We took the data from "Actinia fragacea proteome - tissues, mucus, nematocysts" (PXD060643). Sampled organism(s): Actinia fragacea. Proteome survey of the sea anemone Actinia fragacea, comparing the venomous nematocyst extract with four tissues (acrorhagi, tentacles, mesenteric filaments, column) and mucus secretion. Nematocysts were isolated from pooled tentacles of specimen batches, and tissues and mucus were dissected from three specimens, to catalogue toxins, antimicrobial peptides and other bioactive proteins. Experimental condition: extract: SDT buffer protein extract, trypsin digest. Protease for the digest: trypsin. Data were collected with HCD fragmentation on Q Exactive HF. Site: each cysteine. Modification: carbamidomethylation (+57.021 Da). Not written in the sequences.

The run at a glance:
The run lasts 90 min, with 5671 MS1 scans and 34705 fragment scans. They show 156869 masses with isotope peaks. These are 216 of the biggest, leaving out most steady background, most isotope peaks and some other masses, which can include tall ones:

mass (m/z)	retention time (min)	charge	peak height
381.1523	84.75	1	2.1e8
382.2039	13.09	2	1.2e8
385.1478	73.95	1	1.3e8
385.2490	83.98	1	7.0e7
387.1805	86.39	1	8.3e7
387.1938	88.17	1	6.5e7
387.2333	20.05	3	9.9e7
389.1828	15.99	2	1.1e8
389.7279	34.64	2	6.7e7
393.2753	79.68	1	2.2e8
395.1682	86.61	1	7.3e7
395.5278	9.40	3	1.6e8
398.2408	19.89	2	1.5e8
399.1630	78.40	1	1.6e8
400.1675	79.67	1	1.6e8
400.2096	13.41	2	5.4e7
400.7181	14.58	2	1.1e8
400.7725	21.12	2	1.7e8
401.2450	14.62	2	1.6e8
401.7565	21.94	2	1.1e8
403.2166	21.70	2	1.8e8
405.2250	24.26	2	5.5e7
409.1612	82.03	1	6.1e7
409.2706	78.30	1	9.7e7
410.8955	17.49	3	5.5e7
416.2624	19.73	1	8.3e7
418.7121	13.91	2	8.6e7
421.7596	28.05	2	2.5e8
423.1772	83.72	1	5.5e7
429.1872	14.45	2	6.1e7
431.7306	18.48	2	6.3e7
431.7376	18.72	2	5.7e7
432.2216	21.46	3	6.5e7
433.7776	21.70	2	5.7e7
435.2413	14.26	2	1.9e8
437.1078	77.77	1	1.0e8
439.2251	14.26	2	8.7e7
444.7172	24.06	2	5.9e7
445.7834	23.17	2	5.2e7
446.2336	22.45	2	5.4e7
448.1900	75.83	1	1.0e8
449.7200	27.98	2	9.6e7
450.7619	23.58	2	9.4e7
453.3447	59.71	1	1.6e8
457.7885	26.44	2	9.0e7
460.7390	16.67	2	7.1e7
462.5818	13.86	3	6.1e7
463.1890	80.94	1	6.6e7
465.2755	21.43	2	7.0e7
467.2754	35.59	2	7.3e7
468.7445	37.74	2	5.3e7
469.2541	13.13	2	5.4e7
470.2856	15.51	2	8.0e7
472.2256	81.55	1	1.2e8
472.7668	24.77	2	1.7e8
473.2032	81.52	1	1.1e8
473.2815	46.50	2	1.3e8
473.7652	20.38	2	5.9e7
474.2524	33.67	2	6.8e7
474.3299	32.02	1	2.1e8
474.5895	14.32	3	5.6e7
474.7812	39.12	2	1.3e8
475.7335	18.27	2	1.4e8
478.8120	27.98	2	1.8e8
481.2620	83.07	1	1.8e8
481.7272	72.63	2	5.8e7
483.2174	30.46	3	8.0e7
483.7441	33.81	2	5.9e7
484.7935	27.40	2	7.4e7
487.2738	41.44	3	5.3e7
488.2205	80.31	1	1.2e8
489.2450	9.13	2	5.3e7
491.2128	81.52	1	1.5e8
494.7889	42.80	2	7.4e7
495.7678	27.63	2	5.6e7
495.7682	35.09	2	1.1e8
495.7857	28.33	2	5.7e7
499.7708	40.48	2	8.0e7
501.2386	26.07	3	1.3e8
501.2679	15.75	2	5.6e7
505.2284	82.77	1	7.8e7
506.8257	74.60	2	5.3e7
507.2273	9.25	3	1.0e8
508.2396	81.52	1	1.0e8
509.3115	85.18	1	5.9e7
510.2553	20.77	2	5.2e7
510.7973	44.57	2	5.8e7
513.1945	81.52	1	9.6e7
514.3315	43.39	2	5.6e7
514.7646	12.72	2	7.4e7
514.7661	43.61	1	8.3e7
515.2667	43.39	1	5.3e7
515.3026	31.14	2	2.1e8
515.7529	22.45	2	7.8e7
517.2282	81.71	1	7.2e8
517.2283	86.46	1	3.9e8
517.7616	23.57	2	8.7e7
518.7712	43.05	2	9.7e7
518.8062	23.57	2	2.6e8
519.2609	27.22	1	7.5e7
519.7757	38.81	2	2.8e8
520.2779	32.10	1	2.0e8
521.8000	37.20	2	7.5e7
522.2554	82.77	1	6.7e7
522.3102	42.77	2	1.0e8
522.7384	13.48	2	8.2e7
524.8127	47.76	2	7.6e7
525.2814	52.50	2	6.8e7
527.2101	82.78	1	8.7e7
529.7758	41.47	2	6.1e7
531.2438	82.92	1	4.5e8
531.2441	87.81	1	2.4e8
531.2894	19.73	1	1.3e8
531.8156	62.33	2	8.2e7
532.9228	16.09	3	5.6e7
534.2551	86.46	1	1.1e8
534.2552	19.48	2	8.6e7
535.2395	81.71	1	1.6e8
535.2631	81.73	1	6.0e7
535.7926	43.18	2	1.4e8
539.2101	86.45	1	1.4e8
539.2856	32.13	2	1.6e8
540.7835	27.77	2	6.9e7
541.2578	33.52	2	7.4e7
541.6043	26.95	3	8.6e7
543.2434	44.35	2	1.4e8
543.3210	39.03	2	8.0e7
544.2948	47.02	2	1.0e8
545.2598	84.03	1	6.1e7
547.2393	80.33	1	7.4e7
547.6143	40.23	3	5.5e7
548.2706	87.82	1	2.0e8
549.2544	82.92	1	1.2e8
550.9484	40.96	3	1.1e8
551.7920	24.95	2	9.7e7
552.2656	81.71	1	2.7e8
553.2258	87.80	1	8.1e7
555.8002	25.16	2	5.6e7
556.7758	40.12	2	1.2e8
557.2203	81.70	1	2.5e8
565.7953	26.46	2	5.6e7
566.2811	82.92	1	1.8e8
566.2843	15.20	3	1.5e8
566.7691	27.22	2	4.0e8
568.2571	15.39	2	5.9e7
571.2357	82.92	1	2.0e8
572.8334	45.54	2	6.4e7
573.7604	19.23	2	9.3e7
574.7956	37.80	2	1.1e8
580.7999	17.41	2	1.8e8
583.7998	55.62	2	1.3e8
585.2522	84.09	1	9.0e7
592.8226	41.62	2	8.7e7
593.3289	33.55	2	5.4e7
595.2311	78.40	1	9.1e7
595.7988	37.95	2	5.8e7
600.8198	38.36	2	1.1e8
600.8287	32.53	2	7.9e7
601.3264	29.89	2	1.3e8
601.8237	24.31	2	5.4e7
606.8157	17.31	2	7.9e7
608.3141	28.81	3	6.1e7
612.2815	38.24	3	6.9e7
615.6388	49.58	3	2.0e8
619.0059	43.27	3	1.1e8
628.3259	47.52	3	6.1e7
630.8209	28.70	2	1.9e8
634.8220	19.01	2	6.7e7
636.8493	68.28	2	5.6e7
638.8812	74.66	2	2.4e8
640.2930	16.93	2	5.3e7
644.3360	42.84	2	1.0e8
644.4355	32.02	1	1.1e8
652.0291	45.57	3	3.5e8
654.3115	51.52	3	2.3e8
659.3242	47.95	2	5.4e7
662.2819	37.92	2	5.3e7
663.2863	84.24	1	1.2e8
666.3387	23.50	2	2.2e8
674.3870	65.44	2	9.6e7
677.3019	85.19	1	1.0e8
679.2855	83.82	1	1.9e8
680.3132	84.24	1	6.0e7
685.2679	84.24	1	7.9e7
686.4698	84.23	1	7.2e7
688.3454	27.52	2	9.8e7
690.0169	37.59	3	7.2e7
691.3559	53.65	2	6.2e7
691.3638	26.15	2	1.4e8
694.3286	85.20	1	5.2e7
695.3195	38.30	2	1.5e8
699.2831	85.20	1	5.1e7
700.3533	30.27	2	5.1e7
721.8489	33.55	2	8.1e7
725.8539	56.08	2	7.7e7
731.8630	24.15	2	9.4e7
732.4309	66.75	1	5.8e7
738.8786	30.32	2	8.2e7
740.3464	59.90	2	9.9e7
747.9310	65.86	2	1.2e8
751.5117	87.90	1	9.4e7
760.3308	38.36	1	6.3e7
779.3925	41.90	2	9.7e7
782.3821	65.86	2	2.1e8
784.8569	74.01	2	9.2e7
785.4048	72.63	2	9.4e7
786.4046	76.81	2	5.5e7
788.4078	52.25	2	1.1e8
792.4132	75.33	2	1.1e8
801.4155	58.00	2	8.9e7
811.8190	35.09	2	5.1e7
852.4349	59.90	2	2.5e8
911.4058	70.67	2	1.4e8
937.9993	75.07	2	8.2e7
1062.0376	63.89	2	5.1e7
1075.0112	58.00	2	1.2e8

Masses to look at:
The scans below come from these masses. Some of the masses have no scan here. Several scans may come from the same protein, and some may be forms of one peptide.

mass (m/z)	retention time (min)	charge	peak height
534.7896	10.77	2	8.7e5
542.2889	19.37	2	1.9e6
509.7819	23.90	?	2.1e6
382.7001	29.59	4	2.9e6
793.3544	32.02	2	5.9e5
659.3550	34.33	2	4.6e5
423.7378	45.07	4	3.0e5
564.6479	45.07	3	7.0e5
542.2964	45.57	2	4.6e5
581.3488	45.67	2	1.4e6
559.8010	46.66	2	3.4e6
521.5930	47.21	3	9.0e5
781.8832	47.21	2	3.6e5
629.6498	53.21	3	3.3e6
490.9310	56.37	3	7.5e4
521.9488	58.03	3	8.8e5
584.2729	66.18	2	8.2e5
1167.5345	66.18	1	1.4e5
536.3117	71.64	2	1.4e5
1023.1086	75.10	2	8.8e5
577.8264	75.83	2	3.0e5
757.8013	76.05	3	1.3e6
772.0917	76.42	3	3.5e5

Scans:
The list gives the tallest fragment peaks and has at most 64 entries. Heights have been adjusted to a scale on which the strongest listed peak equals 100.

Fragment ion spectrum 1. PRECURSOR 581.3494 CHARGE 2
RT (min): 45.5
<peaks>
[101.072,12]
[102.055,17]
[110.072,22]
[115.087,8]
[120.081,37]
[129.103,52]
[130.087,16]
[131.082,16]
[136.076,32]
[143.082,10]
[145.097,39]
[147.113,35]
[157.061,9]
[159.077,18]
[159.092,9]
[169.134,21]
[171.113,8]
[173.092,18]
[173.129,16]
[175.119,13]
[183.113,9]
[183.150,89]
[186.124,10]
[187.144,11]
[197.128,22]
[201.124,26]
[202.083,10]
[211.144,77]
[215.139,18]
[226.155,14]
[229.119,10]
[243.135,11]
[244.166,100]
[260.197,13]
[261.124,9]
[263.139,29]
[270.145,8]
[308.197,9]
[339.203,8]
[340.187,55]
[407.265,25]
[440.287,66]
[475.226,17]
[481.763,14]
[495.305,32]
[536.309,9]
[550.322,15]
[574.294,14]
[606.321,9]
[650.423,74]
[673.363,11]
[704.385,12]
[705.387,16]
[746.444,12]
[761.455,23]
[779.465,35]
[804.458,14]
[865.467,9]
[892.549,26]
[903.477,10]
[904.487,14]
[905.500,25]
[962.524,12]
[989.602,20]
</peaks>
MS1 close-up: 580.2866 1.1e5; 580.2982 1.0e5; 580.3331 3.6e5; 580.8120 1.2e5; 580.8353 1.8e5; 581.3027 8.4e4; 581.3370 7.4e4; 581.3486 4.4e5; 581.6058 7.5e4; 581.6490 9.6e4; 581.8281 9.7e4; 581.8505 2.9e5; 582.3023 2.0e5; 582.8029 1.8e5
Interpreted peaks:
244.166,y(2)
650.423,y(6)
440.287,y(4)
340.187,int(PLE)
129.103,y(1)-H2O
145.097,a(2)
779.465,y(7)
147.113,y(1)
495.305,y(9)++
892.549,y(8)
407.265,int(PIPV)
761.455,y(7)-H2O
989.602,y(9)
173.092,b(2)
102.055,immonium E
130.087,y(1)-NH3
550.322,int(PLEPI)
226.155,y(2)-H2O
308.197,int(PIP)
270.145,b(3)
Putative peptide: TAPLEPIPVPK
Reliability: 0.99
Could also be: none

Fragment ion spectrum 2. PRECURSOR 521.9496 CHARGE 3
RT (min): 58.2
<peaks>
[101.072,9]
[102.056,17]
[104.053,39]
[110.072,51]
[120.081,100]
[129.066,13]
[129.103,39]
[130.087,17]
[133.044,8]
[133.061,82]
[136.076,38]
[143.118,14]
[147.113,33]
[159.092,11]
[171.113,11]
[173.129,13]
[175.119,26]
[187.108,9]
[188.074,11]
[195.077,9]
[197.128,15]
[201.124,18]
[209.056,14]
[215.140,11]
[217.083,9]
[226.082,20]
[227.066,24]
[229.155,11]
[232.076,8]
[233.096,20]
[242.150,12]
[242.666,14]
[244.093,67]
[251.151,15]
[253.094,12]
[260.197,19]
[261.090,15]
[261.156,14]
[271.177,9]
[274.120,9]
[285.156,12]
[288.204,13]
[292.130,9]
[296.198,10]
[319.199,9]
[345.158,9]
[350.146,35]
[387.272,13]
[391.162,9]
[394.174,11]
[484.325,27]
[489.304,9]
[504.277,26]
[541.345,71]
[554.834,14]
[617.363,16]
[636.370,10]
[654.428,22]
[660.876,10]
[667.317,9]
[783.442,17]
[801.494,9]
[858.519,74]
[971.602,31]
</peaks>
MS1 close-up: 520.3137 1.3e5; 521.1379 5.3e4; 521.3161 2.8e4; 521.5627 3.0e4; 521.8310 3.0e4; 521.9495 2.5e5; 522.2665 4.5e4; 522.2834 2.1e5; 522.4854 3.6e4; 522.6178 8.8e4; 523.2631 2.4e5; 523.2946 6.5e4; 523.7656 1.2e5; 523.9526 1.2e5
Interpreted peaks:
120.081,immonium F
858.519,y(8)
541.345,y(5)
244.093,b(2)
110.072,immonium H
350.146,int(PDH)
971.602,y(9)
484.325,y(4)
175.119,y(1)
227.066,b(2)-NH3
654.428,y(6)
226.082,b(2)-H2O
197.128,int(PV)
251.151,int(HL)
554.834,y(10)++
242.666,y(4)++
143.118,int(LG-CO)
387.272,y(3)
288.204,y(2)
253.094,int(DH)
171.113,int(LG)
660.876,y(12)++
271.177,y(5)++
801.494,y(7)
667.317,int(PDHLGF)
101.072,immonium Q
Putative peptide: DQPDHLGFLGPVIR
Reliability: 0.99
Could also be: none

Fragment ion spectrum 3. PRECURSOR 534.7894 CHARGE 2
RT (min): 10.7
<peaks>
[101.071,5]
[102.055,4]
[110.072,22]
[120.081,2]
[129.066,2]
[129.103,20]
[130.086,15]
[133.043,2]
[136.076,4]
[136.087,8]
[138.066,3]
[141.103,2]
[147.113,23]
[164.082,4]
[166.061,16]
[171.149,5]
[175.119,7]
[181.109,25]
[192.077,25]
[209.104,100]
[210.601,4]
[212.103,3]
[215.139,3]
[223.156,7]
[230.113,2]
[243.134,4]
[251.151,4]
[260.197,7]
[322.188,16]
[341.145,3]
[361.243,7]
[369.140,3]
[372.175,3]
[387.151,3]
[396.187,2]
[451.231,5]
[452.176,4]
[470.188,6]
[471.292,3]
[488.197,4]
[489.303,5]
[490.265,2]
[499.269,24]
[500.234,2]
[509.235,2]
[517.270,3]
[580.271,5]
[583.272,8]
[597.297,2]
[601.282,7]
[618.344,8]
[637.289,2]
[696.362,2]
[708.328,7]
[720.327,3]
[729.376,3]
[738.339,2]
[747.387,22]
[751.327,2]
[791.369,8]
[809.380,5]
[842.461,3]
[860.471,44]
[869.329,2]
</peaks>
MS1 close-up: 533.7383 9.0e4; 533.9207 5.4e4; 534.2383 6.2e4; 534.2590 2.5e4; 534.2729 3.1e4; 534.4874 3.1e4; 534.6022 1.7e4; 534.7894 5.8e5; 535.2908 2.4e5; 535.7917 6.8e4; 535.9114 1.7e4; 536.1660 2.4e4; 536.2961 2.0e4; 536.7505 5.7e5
Interpreted peaks:
209.104,b(2)
860.471,y(7)
181.109,a(2)
147.113,y(1)
747.387,y(6)
110.072,immonium H
129.103,y(1)-H2O
322.188,b(3)
130.086,y(1)-NH3
618.344,y(5)
451.231,b(4)
101.071,immonium Q
243.134,int(LE)
102.055,immonium E
729.376,y(6)-H2O
842.461,y(7)-H2O
215.139,int(TI)
Putative peptide: HALETIEQK
Reliability: 0.55
Could also be: AHLETIEQK (0.05)
Two adjacent residues could be the other way round.

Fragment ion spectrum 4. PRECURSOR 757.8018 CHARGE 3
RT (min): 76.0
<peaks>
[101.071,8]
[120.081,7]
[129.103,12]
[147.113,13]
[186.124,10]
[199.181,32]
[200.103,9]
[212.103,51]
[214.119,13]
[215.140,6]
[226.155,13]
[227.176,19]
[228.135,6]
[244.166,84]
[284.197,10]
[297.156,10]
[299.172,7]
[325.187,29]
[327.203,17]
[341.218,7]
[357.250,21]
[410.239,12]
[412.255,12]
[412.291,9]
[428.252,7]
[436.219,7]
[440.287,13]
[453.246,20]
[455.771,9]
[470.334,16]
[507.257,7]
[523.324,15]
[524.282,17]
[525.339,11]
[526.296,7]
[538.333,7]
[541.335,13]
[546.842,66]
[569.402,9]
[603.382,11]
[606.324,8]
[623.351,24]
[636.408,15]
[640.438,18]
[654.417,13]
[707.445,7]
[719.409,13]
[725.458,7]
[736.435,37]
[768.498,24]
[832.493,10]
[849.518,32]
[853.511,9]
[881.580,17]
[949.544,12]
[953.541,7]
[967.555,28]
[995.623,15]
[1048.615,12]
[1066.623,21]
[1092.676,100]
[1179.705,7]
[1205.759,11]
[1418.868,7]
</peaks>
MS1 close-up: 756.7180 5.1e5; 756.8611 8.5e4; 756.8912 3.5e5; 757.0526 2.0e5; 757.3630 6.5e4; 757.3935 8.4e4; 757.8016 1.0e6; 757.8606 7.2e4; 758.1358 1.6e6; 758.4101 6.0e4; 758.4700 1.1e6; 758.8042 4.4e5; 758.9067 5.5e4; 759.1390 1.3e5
Interpreted peaks:
1092.676,y(10)
244.166,y(2)
546.842,y(10)++
212.103,int(PN)
199.181,a(2)
325.187,int(LPN)
967.555,b(11)
623.351,int(PNIQAV)
768.498,y(7)
1066.623,b(12)
357.250,y(3)
453.246,int(PNIQ)
227.176,b(2)
640.438,y(6)
881.580,y(8)
524.282,int(PNIQA)
327.203,int(LGGV)
470.334,y(4)
995.623,y(9)
636.408,b(7)-H2O
523.324,b(6)-H2O
654.417,b(7)
214.119,int(GGV)
440.287,b(5)
541.335,b(6)
147.113,y(1)
226.155,y(2)-H2O
1048.615,b(12)-H2O
949.544,b(11)-H2O
412.255,int(IQAV)
129.103,y(1)-H2O
1205.759,y(11)
603.382,y(11)++
284.197,b(3)
569.402,y(5)
853.511,b(9)
412.291,a(5)
200.103,int(AQ)
101.071,immonium Q
725.458,b(8)
707.445,b(8)-H2O
299.172,int(QAV)
538.333,y(10)-NH3++
1179.705,b(13)
1418.868,y(14)
341.218,b(4)
228.135,int(NI)
215.140,int(TI)
Putative peptide: LLGGVTIAQGGVLPNIQAVLLPK
Reliability: 0.99
Could also be: none

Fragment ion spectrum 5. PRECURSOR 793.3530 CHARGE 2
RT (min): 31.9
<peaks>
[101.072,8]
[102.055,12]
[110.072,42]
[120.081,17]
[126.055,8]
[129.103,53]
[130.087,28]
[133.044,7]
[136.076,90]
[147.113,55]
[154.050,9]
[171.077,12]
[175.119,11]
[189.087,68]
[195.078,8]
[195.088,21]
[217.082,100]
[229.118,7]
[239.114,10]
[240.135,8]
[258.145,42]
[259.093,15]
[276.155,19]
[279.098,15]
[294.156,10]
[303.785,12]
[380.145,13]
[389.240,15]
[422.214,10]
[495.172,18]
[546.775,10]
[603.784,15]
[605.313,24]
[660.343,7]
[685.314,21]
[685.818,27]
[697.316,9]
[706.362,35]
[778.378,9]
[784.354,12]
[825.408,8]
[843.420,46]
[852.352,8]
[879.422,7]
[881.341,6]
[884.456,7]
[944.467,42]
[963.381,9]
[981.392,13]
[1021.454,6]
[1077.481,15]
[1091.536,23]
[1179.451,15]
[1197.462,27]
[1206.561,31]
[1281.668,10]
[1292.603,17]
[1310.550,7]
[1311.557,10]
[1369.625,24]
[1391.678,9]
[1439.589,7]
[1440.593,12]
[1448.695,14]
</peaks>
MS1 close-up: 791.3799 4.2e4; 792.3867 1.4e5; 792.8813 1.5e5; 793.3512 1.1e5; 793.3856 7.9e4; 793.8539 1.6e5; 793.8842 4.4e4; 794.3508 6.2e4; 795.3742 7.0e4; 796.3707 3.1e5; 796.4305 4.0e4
Interpreted peaks: nothing assigned
Putative peptide: none found

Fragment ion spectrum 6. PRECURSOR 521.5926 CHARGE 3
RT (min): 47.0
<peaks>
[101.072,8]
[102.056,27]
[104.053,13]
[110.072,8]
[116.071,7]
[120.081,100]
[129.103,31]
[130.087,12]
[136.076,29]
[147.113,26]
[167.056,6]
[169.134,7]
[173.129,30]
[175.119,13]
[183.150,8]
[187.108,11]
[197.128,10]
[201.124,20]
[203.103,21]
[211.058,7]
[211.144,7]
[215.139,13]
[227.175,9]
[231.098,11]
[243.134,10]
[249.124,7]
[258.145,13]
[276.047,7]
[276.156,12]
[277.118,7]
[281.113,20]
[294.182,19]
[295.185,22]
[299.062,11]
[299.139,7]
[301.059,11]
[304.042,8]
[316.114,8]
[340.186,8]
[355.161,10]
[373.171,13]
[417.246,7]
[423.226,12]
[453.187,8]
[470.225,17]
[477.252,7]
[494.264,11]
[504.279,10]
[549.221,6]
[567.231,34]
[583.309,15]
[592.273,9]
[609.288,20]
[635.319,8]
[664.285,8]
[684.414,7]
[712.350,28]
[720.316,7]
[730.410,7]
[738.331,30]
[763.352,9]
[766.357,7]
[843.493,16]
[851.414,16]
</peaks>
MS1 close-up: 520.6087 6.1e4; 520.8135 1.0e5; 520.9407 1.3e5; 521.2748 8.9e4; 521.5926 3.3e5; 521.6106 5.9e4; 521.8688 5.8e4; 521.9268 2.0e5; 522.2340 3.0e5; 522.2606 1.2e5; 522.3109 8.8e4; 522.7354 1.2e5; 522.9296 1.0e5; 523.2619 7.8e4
Interpreted peaks:
120.081,immonium F
129.103,y(1)-H2O
738.331,y(6)
712.350,b(6)
102.056,immonium E
147.113,y(1)
609.288,y(5)
470.225,b(4)
851.414,y(7)
583.309,b(5)
373.171,b(3)
258.145,y(2)-H2O
276.156,y(2)
423.226,y(3)
130.087,y(1)-NH3
494.264,y(4)
355.161,b(3)-H2O
316.114,int(EDA)
340.186,int(EPL)
720.316,y(6)-H2O
Putative peptide: KDEPLEIEDAFEK
Reliability: 0.99
Could also be: none

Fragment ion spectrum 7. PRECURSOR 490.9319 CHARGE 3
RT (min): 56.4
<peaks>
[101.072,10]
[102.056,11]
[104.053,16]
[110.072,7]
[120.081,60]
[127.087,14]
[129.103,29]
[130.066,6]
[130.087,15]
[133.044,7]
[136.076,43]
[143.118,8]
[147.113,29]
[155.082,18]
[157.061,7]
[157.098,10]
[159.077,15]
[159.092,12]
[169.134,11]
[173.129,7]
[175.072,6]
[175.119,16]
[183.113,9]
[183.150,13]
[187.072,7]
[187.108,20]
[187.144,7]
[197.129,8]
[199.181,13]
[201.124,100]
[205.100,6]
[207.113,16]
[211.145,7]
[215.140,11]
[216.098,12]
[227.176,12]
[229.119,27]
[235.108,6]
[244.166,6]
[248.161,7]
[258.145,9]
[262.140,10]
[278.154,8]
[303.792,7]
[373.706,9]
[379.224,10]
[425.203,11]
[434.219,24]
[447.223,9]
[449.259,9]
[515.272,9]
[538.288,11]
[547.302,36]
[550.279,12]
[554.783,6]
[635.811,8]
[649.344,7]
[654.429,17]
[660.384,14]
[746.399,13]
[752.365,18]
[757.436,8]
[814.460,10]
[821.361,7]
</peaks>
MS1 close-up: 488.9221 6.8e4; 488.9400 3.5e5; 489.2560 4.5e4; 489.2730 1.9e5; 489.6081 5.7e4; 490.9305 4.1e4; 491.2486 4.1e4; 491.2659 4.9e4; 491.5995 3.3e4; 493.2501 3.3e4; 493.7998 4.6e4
Interpreted peaks:
547.302,y(4)
434.219,y(3)
175.119,y(1)
159.077,a(2)
660.384,y(5)
379.224,y(6)++
814.460,y(7)
757.436,y(6)
187.072,b(2)
133.044,immonium C(cam)
Putative peptide: DANSGLVGPIIVCR
Reliability: 0.99
Could also be: none

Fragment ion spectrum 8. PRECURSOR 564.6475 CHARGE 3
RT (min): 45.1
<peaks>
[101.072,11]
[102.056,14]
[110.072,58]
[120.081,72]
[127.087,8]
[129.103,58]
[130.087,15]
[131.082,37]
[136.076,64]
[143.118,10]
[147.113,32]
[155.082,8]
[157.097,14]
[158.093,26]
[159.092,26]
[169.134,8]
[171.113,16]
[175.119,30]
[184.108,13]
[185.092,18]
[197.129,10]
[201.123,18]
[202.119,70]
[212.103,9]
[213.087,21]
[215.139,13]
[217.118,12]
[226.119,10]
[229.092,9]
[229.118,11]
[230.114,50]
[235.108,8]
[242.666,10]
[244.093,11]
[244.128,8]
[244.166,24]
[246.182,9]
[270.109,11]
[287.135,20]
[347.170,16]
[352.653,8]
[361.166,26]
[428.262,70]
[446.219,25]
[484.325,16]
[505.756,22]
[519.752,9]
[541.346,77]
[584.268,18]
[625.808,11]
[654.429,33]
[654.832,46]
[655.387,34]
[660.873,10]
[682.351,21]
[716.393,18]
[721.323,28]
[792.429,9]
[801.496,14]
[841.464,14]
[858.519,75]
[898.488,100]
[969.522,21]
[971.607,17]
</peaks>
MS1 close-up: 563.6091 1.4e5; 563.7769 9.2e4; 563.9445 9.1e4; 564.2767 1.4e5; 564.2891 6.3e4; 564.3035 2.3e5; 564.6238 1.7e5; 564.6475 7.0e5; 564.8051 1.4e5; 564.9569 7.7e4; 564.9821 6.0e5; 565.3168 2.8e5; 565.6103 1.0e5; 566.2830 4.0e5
Against scan 2, the neutral mass is about 128.09 Da heavier. Recurring here: scan 2's y(4), y(4)++, y(5), y(6), y(7), y(8), y(9) and y(12)++.
Interpreted peaks:
541.346,y(5)
858.519,y(8)
120.081,immonium F
110.072,immonium H
654.429,y(6)
175.119,y(1)
721.323,b(6)
158.093,y(1)-NH3
361.166,b(6)++
446.219,b(8)++
584.268,b(5)
716.393,y(13)-NH3++
971.607,y(9)
484.325,y(4)
801.496,y(7)
101.072,immonium Q
660.873,y(12)++
226.119,b(2)-H2O
242.666,y(4)++
519.752,b(9)++
352.653,b(6)-NH3++
244.128,b(2)
Putative peptide: KDQPDHLGFLGPVIR
Reliability: 0.99
Could also be: none

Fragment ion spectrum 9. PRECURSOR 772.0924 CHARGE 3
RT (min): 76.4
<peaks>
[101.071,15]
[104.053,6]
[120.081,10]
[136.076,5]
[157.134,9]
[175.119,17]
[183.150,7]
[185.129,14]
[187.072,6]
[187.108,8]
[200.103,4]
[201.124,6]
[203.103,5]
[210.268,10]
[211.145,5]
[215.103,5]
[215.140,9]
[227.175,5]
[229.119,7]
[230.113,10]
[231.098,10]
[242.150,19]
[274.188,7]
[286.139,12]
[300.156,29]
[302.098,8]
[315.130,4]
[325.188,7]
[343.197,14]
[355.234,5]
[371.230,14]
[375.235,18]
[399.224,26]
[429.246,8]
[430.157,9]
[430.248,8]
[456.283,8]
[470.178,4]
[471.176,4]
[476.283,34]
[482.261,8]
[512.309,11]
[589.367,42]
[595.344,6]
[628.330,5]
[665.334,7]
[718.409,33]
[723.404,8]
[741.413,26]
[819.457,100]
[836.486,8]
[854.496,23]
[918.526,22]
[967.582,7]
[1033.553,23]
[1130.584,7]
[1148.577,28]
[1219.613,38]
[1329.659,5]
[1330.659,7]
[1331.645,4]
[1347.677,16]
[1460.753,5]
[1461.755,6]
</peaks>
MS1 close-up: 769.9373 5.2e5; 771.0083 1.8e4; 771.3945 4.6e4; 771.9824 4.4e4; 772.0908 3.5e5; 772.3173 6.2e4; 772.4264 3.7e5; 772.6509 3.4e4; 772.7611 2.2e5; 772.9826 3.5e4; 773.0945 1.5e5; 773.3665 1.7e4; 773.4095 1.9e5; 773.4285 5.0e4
Interpreted peaks:
819.457,y(7)
589.367,y(5)
1219.613,y(11)
476.283,y(4)
718.409,y(6)
300.156,b(3)
1148.577,y(10)
399.224,b(4)
741.413,b(7)
854.496,b(8)
1033.553,y(9)
918.526,y(8)
242.150,int(QL)
375.235,y(3)
175.119,y(1)
1347.677,y(12)
101.071,immonium Q
371.230,a(4)
185.129,b(2)
343.197,int(LTQ)
286.139,int(ADV)
512.309,b(5)
230.113,int(TQ)
231.098,int(TE)
157.134,a(2)
430.157,int(QADD)
215.140,int(LT)
723.404,b(7)-H2O
836.486,b(8)-H2O
187.108,int(DV-CO)
456.283,int(LTQL)
302.098,int(ADD)
1330.659,y(12)-NH3
325.188,int(LTQ-H2O)
967.582,b(9)
274.188,y(2)
665.334,y(12)-H2O++
201.124,int(VT)
187.072,int(AD)
595.344,b(6)-H2O
1461.755,y(13) M+1
203.103,int(TT)
355.234,int(QLL)
215.103,int(DV)
1460.753,y(13)
1329.659,y(12)-H2O
227.175,int(LL)
200.103,int(QA)
315.130,int(QAD)
Putative peptide: IADVLTQLLQADDVTELTTVR
Reliability: 0.99
Could also be: none

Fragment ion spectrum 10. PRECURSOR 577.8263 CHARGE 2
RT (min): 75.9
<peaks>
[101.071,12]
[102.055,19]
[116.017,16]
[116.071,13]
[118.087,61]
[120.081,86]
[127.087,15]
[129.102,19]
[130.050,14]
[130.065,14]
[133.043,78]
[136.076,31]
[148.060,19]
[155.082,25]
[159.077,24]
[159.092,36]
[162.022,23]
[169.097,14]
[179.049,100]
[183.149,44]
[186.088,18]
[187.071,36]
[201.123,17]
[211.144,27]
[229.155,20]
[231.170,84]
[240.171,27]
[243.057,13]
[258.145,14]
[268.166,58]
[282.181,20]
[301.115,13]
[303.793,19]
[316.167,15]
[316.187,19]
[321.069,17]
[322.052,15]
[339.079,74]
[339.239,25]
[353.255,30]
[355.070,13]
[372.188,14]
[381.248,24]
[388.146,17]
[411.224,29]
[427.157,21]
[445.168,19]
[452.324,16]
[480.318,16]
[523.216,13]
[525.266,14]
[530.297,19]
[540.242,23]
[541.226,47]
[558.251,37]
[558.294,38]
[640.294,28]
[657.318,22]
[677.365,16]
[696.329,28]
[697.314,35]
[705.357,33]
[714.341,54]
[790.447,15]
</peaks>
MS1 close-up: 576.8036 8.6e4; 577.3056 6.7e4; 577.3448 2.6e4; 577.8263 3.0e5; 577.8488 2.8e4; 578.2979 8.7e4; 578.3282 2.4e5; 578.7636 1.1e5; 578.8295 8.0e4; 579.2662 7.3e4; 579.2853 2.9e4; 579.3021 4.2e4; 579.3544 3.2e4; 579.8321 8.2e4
Against scan 7, this peptide measures about 316.14 Da lighter. Shared peaks include scan 7's b(2). Moved by the same mass: scan 7's y(3) to 118.087 (y(1) here), y(4) to 231.170 (y(2) here).
Interpreted peaks:
231.170,y(2)
118.087,y(1)
268.166,int(GPI)
714.341,b(8)
541.226,b(6)-NH3
558.251,b(6)
187.071,b(2)
697.314,b(8)-NH3
640.294,b(7)-NH3
696.329,b(8)-H2O
159.077,a(2)
381.248,int(GPII)
540.242,b(6)-H2O
657.318,b(7)
427.157,b(5)-H2O
445.168,b(5)
388.146,b(4)
372.188,int(NSGL)
258.145,int(SGL)
301.115,b(3)
Putative peptide: DANSGLVGPIIV
Reliability: 0.99
Could also be: none

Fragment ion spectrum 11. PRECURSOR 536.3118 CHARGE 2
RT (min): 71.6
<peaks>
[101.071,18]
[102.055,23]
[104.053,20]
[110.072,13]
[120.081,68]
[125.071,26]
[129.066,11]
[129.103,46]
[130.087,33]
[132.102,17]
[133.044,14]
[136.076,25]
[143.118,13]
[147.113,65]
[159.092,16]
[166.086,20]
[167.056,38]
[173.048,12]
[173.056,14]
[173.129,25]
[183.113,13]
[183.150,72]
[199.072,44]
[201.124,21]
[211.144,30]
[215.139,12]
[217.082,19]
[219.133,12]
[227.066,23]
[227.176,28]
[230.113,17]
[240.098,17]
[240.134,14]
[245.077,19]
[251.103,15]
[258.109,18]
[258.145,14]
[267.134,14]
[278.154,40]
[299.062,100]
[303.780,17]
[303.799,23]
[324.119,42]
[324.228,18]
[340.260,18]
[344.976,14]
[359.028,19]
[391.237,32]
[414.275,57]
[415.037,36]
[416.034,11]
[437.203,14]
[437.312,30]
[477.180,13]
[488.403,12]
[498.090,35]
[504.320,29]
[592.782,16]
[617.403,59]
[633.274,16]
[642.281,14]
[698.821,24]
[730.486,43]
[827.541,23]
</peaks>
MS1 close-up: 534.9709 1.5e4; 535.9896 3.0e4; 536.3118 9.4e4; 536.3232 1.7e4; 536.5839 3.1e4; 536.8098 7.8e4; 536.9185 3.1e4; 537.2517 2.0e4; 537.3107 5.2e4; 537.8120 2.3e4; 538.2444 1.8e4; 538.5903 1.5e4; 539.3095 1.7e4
Interpreted peaks:
147.113,y(1)
617.403,y(5)
414.275,y(7)++
129.103,y(1)-H2O
730.486,y(6)
324.119,b(3)-H2O
278.154,y(2)
130.087,y(1)-NH3
391.237,y(3)
437.312,int(PLLL)
504.320,y(4)
227.066,b(2)-H2O
827.541,y(7)
102.055,a(1)
104.053,immonium M
217.082,a(2)
245.077,b(2)
340.260,int(LLL)
324.228,int(PLL)
437.203,b(4)-H2O
Putative peptide: EDPLLLLMK
Reliability: 0.99
Could also be: none

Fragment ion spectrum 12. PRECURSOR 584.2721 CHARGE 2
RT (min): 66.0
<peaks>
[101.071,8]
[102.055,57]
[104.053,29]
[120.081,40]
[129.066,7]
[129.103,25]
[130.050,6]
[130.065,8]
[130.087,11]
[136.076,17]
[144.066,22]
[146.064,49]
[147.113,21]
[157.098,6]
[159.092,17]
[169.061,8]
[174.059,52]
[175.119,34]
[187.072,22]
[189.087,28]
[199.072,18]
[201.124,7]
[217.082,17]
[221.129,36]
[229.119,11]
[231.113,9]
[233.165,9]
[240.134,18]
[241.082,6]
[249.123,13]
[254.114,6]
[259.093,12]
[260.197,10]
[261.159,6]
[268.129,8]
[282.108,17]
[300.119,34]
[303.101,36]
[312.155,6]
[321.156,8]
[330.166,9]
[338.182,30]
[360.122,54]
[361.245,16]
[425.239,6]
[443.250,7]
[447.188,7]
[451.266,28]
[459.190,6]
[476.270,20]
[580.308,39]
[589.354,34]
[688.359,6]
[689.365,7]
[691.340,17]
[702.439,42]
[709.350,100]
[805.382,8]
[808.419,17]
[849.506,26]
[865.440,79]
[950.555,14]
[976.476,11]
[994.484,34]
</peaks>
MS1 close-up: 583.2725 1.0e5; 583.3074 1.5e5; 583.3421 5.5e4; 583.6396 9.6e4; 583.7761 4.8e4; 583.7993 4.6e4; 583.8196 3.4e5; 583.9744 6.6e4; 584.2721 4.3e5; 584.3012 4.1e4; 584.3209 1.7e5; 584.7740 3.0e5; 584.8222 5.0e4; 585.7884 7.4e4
Interpreted peaks:
709.350,y(5)
865.440,y(7)
102.055,immonium E
360.122,b(3)
174.059,b(1)
146.064,a(1)
580.308,y(4)
303.101,b(2)
175.119,y(1)
994.484,y(8)
338.182,y(2)
104.053,immonium M
451.266,y(3)
129.103,int(GV-CO)
187.072,int(EG)
691.340,y(5)-H2O
808.419,y(6)
136.076,immonium Y
259.093,int(EE)
976.476,y(8)-H2O
229.119,int(VE)
321.156,y(2)-NH3
169.061,int(EG-H2O)
201.124,int(VE-CO)
459.190,b(4)
241.082,int(EE-H2O)
157.098,int(GV)
Putative peptide: (ac)-MEGVEELYR
Reliability: 0.99
Could also be: none
Further peaks fit a co-eluting peptide: DTTFILDTLK, 2+, precursor 583.82. Ions: y(1) 147.113, b(2) 217.082, y(2) 260.197, y(3) 361.245, y(4) 476.270, y(5) 589.354, y(6) 702.439, y(7) 849.506, y(8) 950.555

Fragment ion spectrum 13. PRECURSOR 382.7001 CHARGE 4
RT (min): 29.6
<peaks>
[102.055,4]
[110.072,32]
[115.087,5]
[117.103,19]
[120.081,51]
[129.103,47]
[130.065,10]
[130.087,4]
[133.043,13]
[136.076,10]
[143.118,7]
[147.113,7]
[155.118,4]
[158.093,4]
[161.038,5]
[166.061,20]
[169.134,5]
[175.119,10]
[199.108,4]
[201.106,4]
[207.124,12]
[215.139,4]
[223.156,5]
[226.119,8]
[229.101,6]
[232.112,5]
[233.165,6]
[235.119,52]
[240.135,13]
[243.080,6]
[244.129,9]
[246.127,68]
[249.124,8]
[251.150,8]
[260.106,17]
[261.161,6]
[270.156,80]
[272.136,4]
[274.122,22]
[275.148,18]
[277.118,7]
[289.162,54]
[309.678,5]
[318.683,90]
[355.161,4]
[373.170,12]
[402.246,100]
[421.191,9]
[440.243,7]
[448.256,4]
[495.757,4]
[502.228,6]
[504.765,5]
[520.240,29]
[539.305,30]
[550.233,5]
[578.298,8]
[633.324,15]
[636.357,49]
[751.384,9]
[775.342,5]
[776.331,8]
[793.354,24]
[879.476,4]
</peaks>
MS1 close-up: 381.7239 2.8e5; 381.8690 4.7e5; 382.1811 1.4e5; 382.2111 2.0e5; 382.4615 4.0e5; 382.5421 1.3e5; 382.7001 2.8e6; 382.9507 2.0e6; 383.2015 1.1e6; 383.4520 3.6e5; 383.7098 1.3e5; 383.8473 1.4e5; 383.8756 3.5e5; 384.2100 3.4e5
Interpreted peaks:
402.246,y(4)
318.683,y(6)++
270.156,y(5)++
246.127,int(CI-CO)
289.162,y(3)
235.119,int(PH)
120.081,immonium F
636.357,y(6)
110.072,immonium H
539.305,y(5)
520.240,int(FEKD)
274.122,int(CI)
260.106,b(2)
133.043,immonium C(cam)
373.170,int(EKD)
207.124,int(PH-CO)
175.119,y(1)
421.191,int(CIF)
244.129,int(KD)
751.384,y(7)
578.298,y(10)++
249.124,int(FE-CO)
251.150,int(HL)
440.243,y(8)++
277.118,int(FE)
233.165,int(IF-CO)
261.161,int(IF)
232.112,a(2)
550.233,int(CIFE)
223.156,int(HL-CO)
504.765,y(9)++
102.055,immonium E
355.161,int(EKD-H2O)
879.476,y(8)
158.093,y(1)-NH3
272.136,y(3)-NH3
495.757,y(9)-H2O++
Putative peptide: VCIFEKDPHLGGR
Reliability: 0.75
Could also be: none

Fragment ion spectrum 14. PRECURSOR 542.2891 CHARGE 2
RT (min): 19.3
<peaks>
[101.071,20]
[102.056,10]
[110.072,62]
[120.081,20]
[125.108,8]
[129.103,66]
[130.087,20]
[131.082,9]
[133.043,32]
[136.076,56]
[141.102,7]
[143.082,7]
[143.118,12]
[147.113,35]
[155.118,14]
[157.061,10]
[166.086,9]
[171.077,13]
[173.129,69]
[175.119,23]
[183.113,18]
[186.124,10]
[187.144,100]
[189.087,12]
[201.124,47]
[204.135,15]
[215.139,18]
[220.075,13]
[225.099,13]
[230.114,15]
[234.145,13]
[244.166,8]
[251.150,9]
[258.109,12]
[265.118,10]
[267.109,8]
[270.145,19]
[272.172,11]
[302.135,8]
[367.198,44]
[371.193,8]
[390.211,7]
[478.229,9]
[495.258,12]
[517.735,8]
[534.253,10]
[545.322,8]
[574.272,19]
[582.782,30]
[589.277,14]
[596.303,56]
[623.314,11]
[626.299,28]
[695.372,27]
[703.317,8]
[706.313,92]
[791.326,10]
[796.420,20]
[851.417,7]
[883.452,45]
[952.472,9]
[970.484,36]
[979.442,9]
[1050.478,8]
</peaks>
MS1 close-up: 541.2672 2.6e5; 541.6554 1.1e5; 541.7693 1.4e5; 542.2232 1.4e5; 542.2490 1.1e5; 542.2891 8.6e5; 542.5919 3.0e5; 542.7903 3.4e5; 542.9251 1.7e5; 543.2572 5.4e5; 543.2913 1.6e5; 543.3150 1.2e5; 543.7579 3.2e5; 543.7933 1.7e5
Interpreted peaks:
173.129,a(2)
129.103,y(1)-H2O
136.076,immonium Y
596.303,y(5)
201.124,b(2)
883.452,y(8)
367.198,y(3)
970.484,y(9)
147.113,y(1)
695.372,y(6)
130.087,y(1)-NH3
101.071,immonium Q
796.420,y(7)
270.145,b(3)-H2O
183.113,b(2)-H2O
204.135,y(2)
495.258,y(4)
186.124,y(2)-H2O
952.472,y(9)-H2O
478.229,y(4)-NH3
371.193,b(4)-H2O
Putative peptide: LSSTVTQYGK
Reliability: 0.99
Could also be: none

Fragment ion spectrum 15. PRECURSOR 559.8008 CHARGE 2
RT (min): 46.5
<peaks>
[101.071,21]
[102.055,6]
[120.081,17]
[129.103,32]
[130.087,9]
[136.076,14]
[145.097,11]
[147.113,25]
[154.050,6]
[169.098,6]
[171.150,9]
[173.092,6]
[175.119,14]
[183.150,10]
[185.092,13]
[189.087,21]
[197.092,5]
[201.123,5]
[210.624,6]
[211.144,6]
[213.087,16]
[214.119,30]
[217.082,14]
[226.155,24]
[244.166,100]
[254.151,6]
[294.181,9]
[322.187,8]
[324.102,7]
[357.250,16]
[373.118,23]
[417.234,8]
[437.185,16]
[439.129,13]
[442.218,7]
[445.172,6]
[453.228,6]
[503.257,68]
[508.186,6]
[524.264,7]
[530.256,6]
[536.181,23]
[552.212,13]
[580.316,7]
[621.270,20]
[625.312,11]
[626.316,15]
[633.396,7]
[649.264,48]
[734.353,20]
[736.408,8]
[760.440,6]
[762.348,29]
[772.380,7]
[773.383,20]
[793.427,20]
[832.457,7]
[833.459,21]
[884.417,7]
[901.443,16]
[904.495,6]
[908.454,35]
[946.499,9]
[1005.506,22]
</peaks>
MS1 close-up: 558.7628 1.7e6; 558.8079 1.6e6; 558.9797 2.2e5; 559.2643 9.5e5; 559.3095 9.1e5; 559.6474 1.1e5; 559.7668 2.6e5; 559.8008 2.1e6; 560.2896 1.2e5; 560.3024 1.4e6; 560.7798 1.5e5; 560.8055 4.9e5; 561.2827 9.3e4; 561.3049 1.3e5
Interpreted peaks:
244.166,y(2)
503.257,y(8)++
649.264,b(5)
908.454,y(7)
129.103,y(1)-H2O
762.348,b(6)
147.113,y(1)
226.155,y(2)-H2O
536.181,int(PDCY)
373.118,int(PDC)
1005.506,y(8)
621.270,a(5)
734.353,a(6)
793.427,y(6)
213.087,int(PD)
357.250,y(3)
437.185,int(CYL)
136.076,immonium Y
439.129,int(DCY)
552.212,int(DCYL)
185.092,int(PD-CO)
183.150,a(2)
130.087,y(1)-NH3
633.396,y(5)
324.102,int(CY)
211.144,b(2)
Putative peptide: IPDCYLLPK
Reliability: 0.99
Could also be: none

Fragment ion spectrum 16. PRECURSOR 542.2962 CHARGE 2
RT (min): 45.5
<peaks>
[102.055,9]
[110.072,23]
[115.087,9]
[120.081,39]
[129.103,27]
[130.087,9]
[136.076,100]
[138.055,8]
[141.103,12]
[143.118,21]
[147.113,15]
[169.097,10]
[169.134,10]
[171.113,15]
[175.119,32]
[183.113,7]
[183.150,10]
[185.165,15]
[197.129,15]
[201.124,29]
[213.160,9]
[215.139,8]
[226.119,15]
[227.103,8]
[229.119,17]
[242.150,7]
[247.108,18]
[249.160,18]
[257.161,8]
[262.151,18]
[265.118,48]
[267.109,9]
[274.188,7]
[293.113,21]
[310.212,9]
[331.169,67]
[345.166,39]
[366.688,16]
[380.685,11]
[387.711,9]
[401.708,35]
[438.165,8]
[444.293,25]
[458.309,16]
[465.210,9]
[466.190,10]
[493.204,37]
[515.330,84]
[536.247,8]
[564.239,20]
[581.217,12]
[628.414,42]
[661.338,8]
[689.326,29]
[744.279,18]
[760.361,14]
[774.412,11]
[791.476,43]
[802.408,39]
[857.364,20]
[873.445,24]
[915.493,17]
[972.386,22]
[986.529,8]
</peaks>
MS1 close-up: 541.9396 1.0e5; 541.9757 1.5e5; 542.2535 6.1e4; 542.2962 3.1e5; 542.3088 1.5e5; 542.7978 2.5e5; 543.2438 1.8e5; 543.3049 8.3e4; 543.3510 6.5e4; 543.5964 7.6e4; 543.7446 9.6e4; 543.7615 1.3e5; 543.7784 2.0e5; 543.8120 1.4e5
Interpreted peaks:
136.076,immonium Y
515.330,y(5)
265.118,a(2)
791.476,y(7)
628.414,y(6)
175.119,y(1)
444.293,y(4)
293.113,b(2)
102.055,a(1)
438.165,b(3)-H2O
257.161,y(2)-NH3
242.150,int(AAV)
274.188,y(2)
Putative peptide: EYYIAAVVR
Reliability: 0.99
Could also be: none

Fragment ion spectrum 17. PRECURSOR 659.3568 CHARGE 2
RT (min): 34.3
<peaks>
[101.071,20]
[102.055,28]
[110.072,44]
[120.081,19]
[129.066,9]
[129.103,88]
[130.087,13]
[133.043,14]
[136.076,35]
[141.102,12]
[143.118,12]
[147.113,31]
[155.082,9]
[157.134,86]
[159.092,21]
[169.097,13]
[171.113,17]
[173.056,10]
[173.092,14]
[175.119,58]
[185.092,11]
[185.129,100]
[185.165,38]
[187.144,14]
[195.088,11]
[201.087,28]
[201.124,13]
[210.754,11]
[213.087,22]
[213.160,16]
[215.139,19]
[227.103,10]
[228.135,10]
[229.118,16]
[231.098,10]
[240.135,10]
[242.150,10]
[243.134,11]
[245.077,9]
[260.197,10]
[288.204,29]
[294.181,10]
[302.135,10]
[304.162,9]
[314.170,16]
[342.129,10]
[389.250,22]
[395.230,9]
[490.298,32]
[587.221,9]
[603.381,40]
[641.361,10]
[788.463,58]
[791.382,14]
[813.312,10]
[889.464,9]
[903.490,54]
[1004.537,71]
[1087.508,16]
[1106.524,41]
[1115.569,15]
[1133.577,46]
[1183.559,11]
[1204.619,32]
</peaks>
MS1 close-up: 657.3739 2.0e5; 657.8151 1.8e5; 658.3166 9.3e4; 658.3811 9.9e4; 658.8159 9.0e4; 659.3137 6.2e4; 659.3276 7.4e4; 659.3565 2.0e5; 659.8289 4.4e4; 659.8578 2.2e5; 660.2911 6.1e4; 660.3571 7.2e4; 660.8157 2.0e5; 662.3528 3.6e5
Interpreted peaks: nothing assigned
Putative peptide: none found

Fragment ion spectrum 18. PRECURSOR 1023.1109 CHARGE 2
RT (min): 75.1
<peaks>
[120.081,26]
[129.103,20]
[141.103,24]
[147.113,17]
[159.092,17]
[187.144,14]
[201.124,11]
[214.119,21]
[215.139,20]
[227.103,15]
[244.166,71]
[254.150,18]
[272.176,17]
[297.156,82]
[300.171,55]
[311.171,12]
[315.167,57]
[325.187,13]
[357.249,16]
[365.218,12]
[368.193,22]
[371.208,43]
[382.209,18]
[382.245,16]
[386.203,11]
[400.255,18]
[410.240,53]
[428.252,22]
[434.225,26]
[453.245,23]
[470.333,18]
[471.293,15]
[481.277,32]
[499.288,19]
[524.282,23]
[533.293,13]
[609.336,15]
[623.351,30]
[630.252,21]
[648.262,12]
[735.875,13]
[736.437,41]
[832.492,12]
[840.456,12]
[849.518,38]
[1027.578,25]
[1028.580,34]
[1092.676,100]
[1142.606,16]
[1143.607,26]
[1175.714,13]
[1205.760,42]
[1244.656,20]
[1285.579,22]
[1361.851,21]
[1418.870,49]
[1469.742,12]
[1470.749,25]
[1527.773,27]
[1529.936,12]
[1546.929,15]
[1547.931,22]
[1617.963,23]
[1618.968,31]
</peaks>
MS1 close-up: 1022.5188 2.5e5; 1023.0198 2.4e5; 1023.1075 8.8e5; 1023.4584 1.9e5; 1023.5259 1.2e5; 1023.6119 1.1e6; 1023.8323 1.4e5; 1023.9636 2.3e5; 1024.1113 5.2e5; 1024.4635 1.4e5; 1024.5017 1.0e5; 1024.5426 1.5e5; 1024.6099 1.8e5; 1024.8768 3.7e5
Relative to scan 4, the neutral mass is about 226.18 Da lighter. The peaks in common include scan 4's y(1), y(2), y(3), y(4), y(10), y(11) and y(14). Shifted by that mass: that scan's b(6) to 315.167 (b(4) here), b(7) to 428.252 (b(5) here), b(8) to 499.288 (b(6) here), b(12) to 840.456 (b(10) here).
Interpreted peaks:
1092.676,y(10)
297.156,b(4)-H2O
244.166,y(2)
315.167,b(4)
410.240,b(5)-H2O
1418.870,y(14)
1205.760,y(11)
481.277,b(6)-H2O
1618.968,y(16) M+1
623.351,int(PNIQAV)
1617.963,y(16)
524.282,int(PNIQA)
453.245,int(PNIQ)
1547.931,y(15) M+1
428.252,b(5)
214.119,b(3)
1361.851,y(13)
129.103,y(1)-H2O
215.139,int(TI)
499.288,b(6)
400.255,a(5)
470.333,y(4)
147.113,y(1)
357.249,y(3)
1546.929,y(15)
471.293,a(6)
609.336,b(7)-H2O
187.144,int(TI-CO)
325.187,int(LPN)
840.456,b(10)
201.124,int(VT)
Putative peptide: GGVTIAQGGVLPNIQAVLLPK
Reliability: 0.99
Could also be: none

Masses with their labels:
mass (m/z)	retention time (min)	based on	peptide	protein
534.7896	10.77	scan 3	HALETIEQK (uncertain)	Transient receptor potential cation channel subfamily A member 1-like (A0A6P8HTR2), if the peptide is right
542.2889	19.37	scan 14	LSSTVTQYGK	Apoptosis inhibitor 5-like (A0A6P8J5X7)
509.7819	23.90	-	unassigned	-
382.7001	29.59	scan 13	VCIFEKDPHLGGR (uncertain)	-
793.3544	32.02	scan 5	unassigned	-
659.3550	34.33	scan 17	unassigned	-
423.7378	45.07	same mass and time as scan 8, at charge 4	KDQPDHLGFLGPVIR	Hephaestin-like protein isoform X1 (A0A6P8J5W3)
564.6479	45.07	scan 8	KDQPDHLGFLGPVIR	Hephaestin-like protein isoform X1 (A0A6P8J5W3)
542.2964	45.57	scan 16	EYYIAAVVR	Hephaestin-like protein isoform X1 (A0A6P8J5W3)
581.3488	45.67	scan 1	TAPLEPIPVPK	Microtubule-associated protein Jupiter (A0A6P8HVG6)
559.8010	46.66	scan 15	IPDCYLLPK	Chloride intracellular channel exc-4-like (A0A6P8IYY3)
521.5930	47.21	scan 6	KDEPLEIEDAFEK	Chloride intracellular channel exc-4-like (A0A6P8IYY3)
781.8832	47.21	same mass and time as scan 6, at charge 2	KDEPLEIEDAFEK	Chloride intracellular channel exc-4-like (A0A6P8IYY3)
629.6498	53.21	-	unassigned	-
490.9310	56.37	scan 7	DANSGLVGPIIVCR	Hephaestin-like protein isoform X1 (A0A6P8J5W3)
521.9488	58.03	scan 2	DQPDHLGFLGPVIR	Hephaestin-like protein isoform X1 (A0A6P8J5W3)
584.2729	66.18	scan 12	(ac)-MEGVEELYR	Apoptosis inhibitor 5-like (A0A6P8J5X7)
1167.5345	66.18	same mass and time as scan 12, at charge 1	(ac)-MEGVEELYR	Apoptosis inhibitor 5-like (A0A6P8J5X7)
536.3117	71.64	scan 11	EDPLLLLMK	Transient receptor potential cation channel subfamily A member 1-like (A0A6P8HTR2)
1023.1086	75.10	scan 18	GGVTIAQGGVLPNIQAVLLPK	Histone H2A (A0A6P8HLE3)
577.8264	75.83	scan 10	DANSGLVGPIIV	Hephaestin-like protein isoform X1 (A0A6P8J5W3)
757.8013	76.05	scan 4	LLGGVTIAQGGVLPNIQAVLLPK	Histone H2A (A0A6P8HLE3)
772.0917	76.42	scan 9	IADVLTQLLQADDVTELTTVR	Apoptosis inhibitor 5-like (A0A6P8J5X7)

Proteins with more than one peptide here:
- Scans 2, 7, 8, 10 and 16: 5 peptides of Hephaestin-like protein isoform X1 (LOC116308768, A0A6P8J5W3, Actinia tenebrosa). These scans cover residues 34-42, 455-469 and 914-927 of its 1123 residues.
- Scans 4 and 18: 2 peptides of Histone H2A (LOC116292558, A0A6P8HLE3, Actinia tenebrosa). These scans cover residues 96-118 of its 132 residues.
- Scans 6 and 15: 2 peptides of Chloride intracellular channel exc-4-like (LOC116305270, A0A6P8IYY3, Actinia tenebrosa). These scans cover residues 80-92 and 174-182 of its 254 residues.
- Scans 9, 12 and 14: 3 peptides of Apoptosis inhibitor 5-like (LOC116306819, A0A6P8J5X7, Actinia tenebrosa). These scans cover residues 1-9, 100-120 and 157-166 of its 547 residues.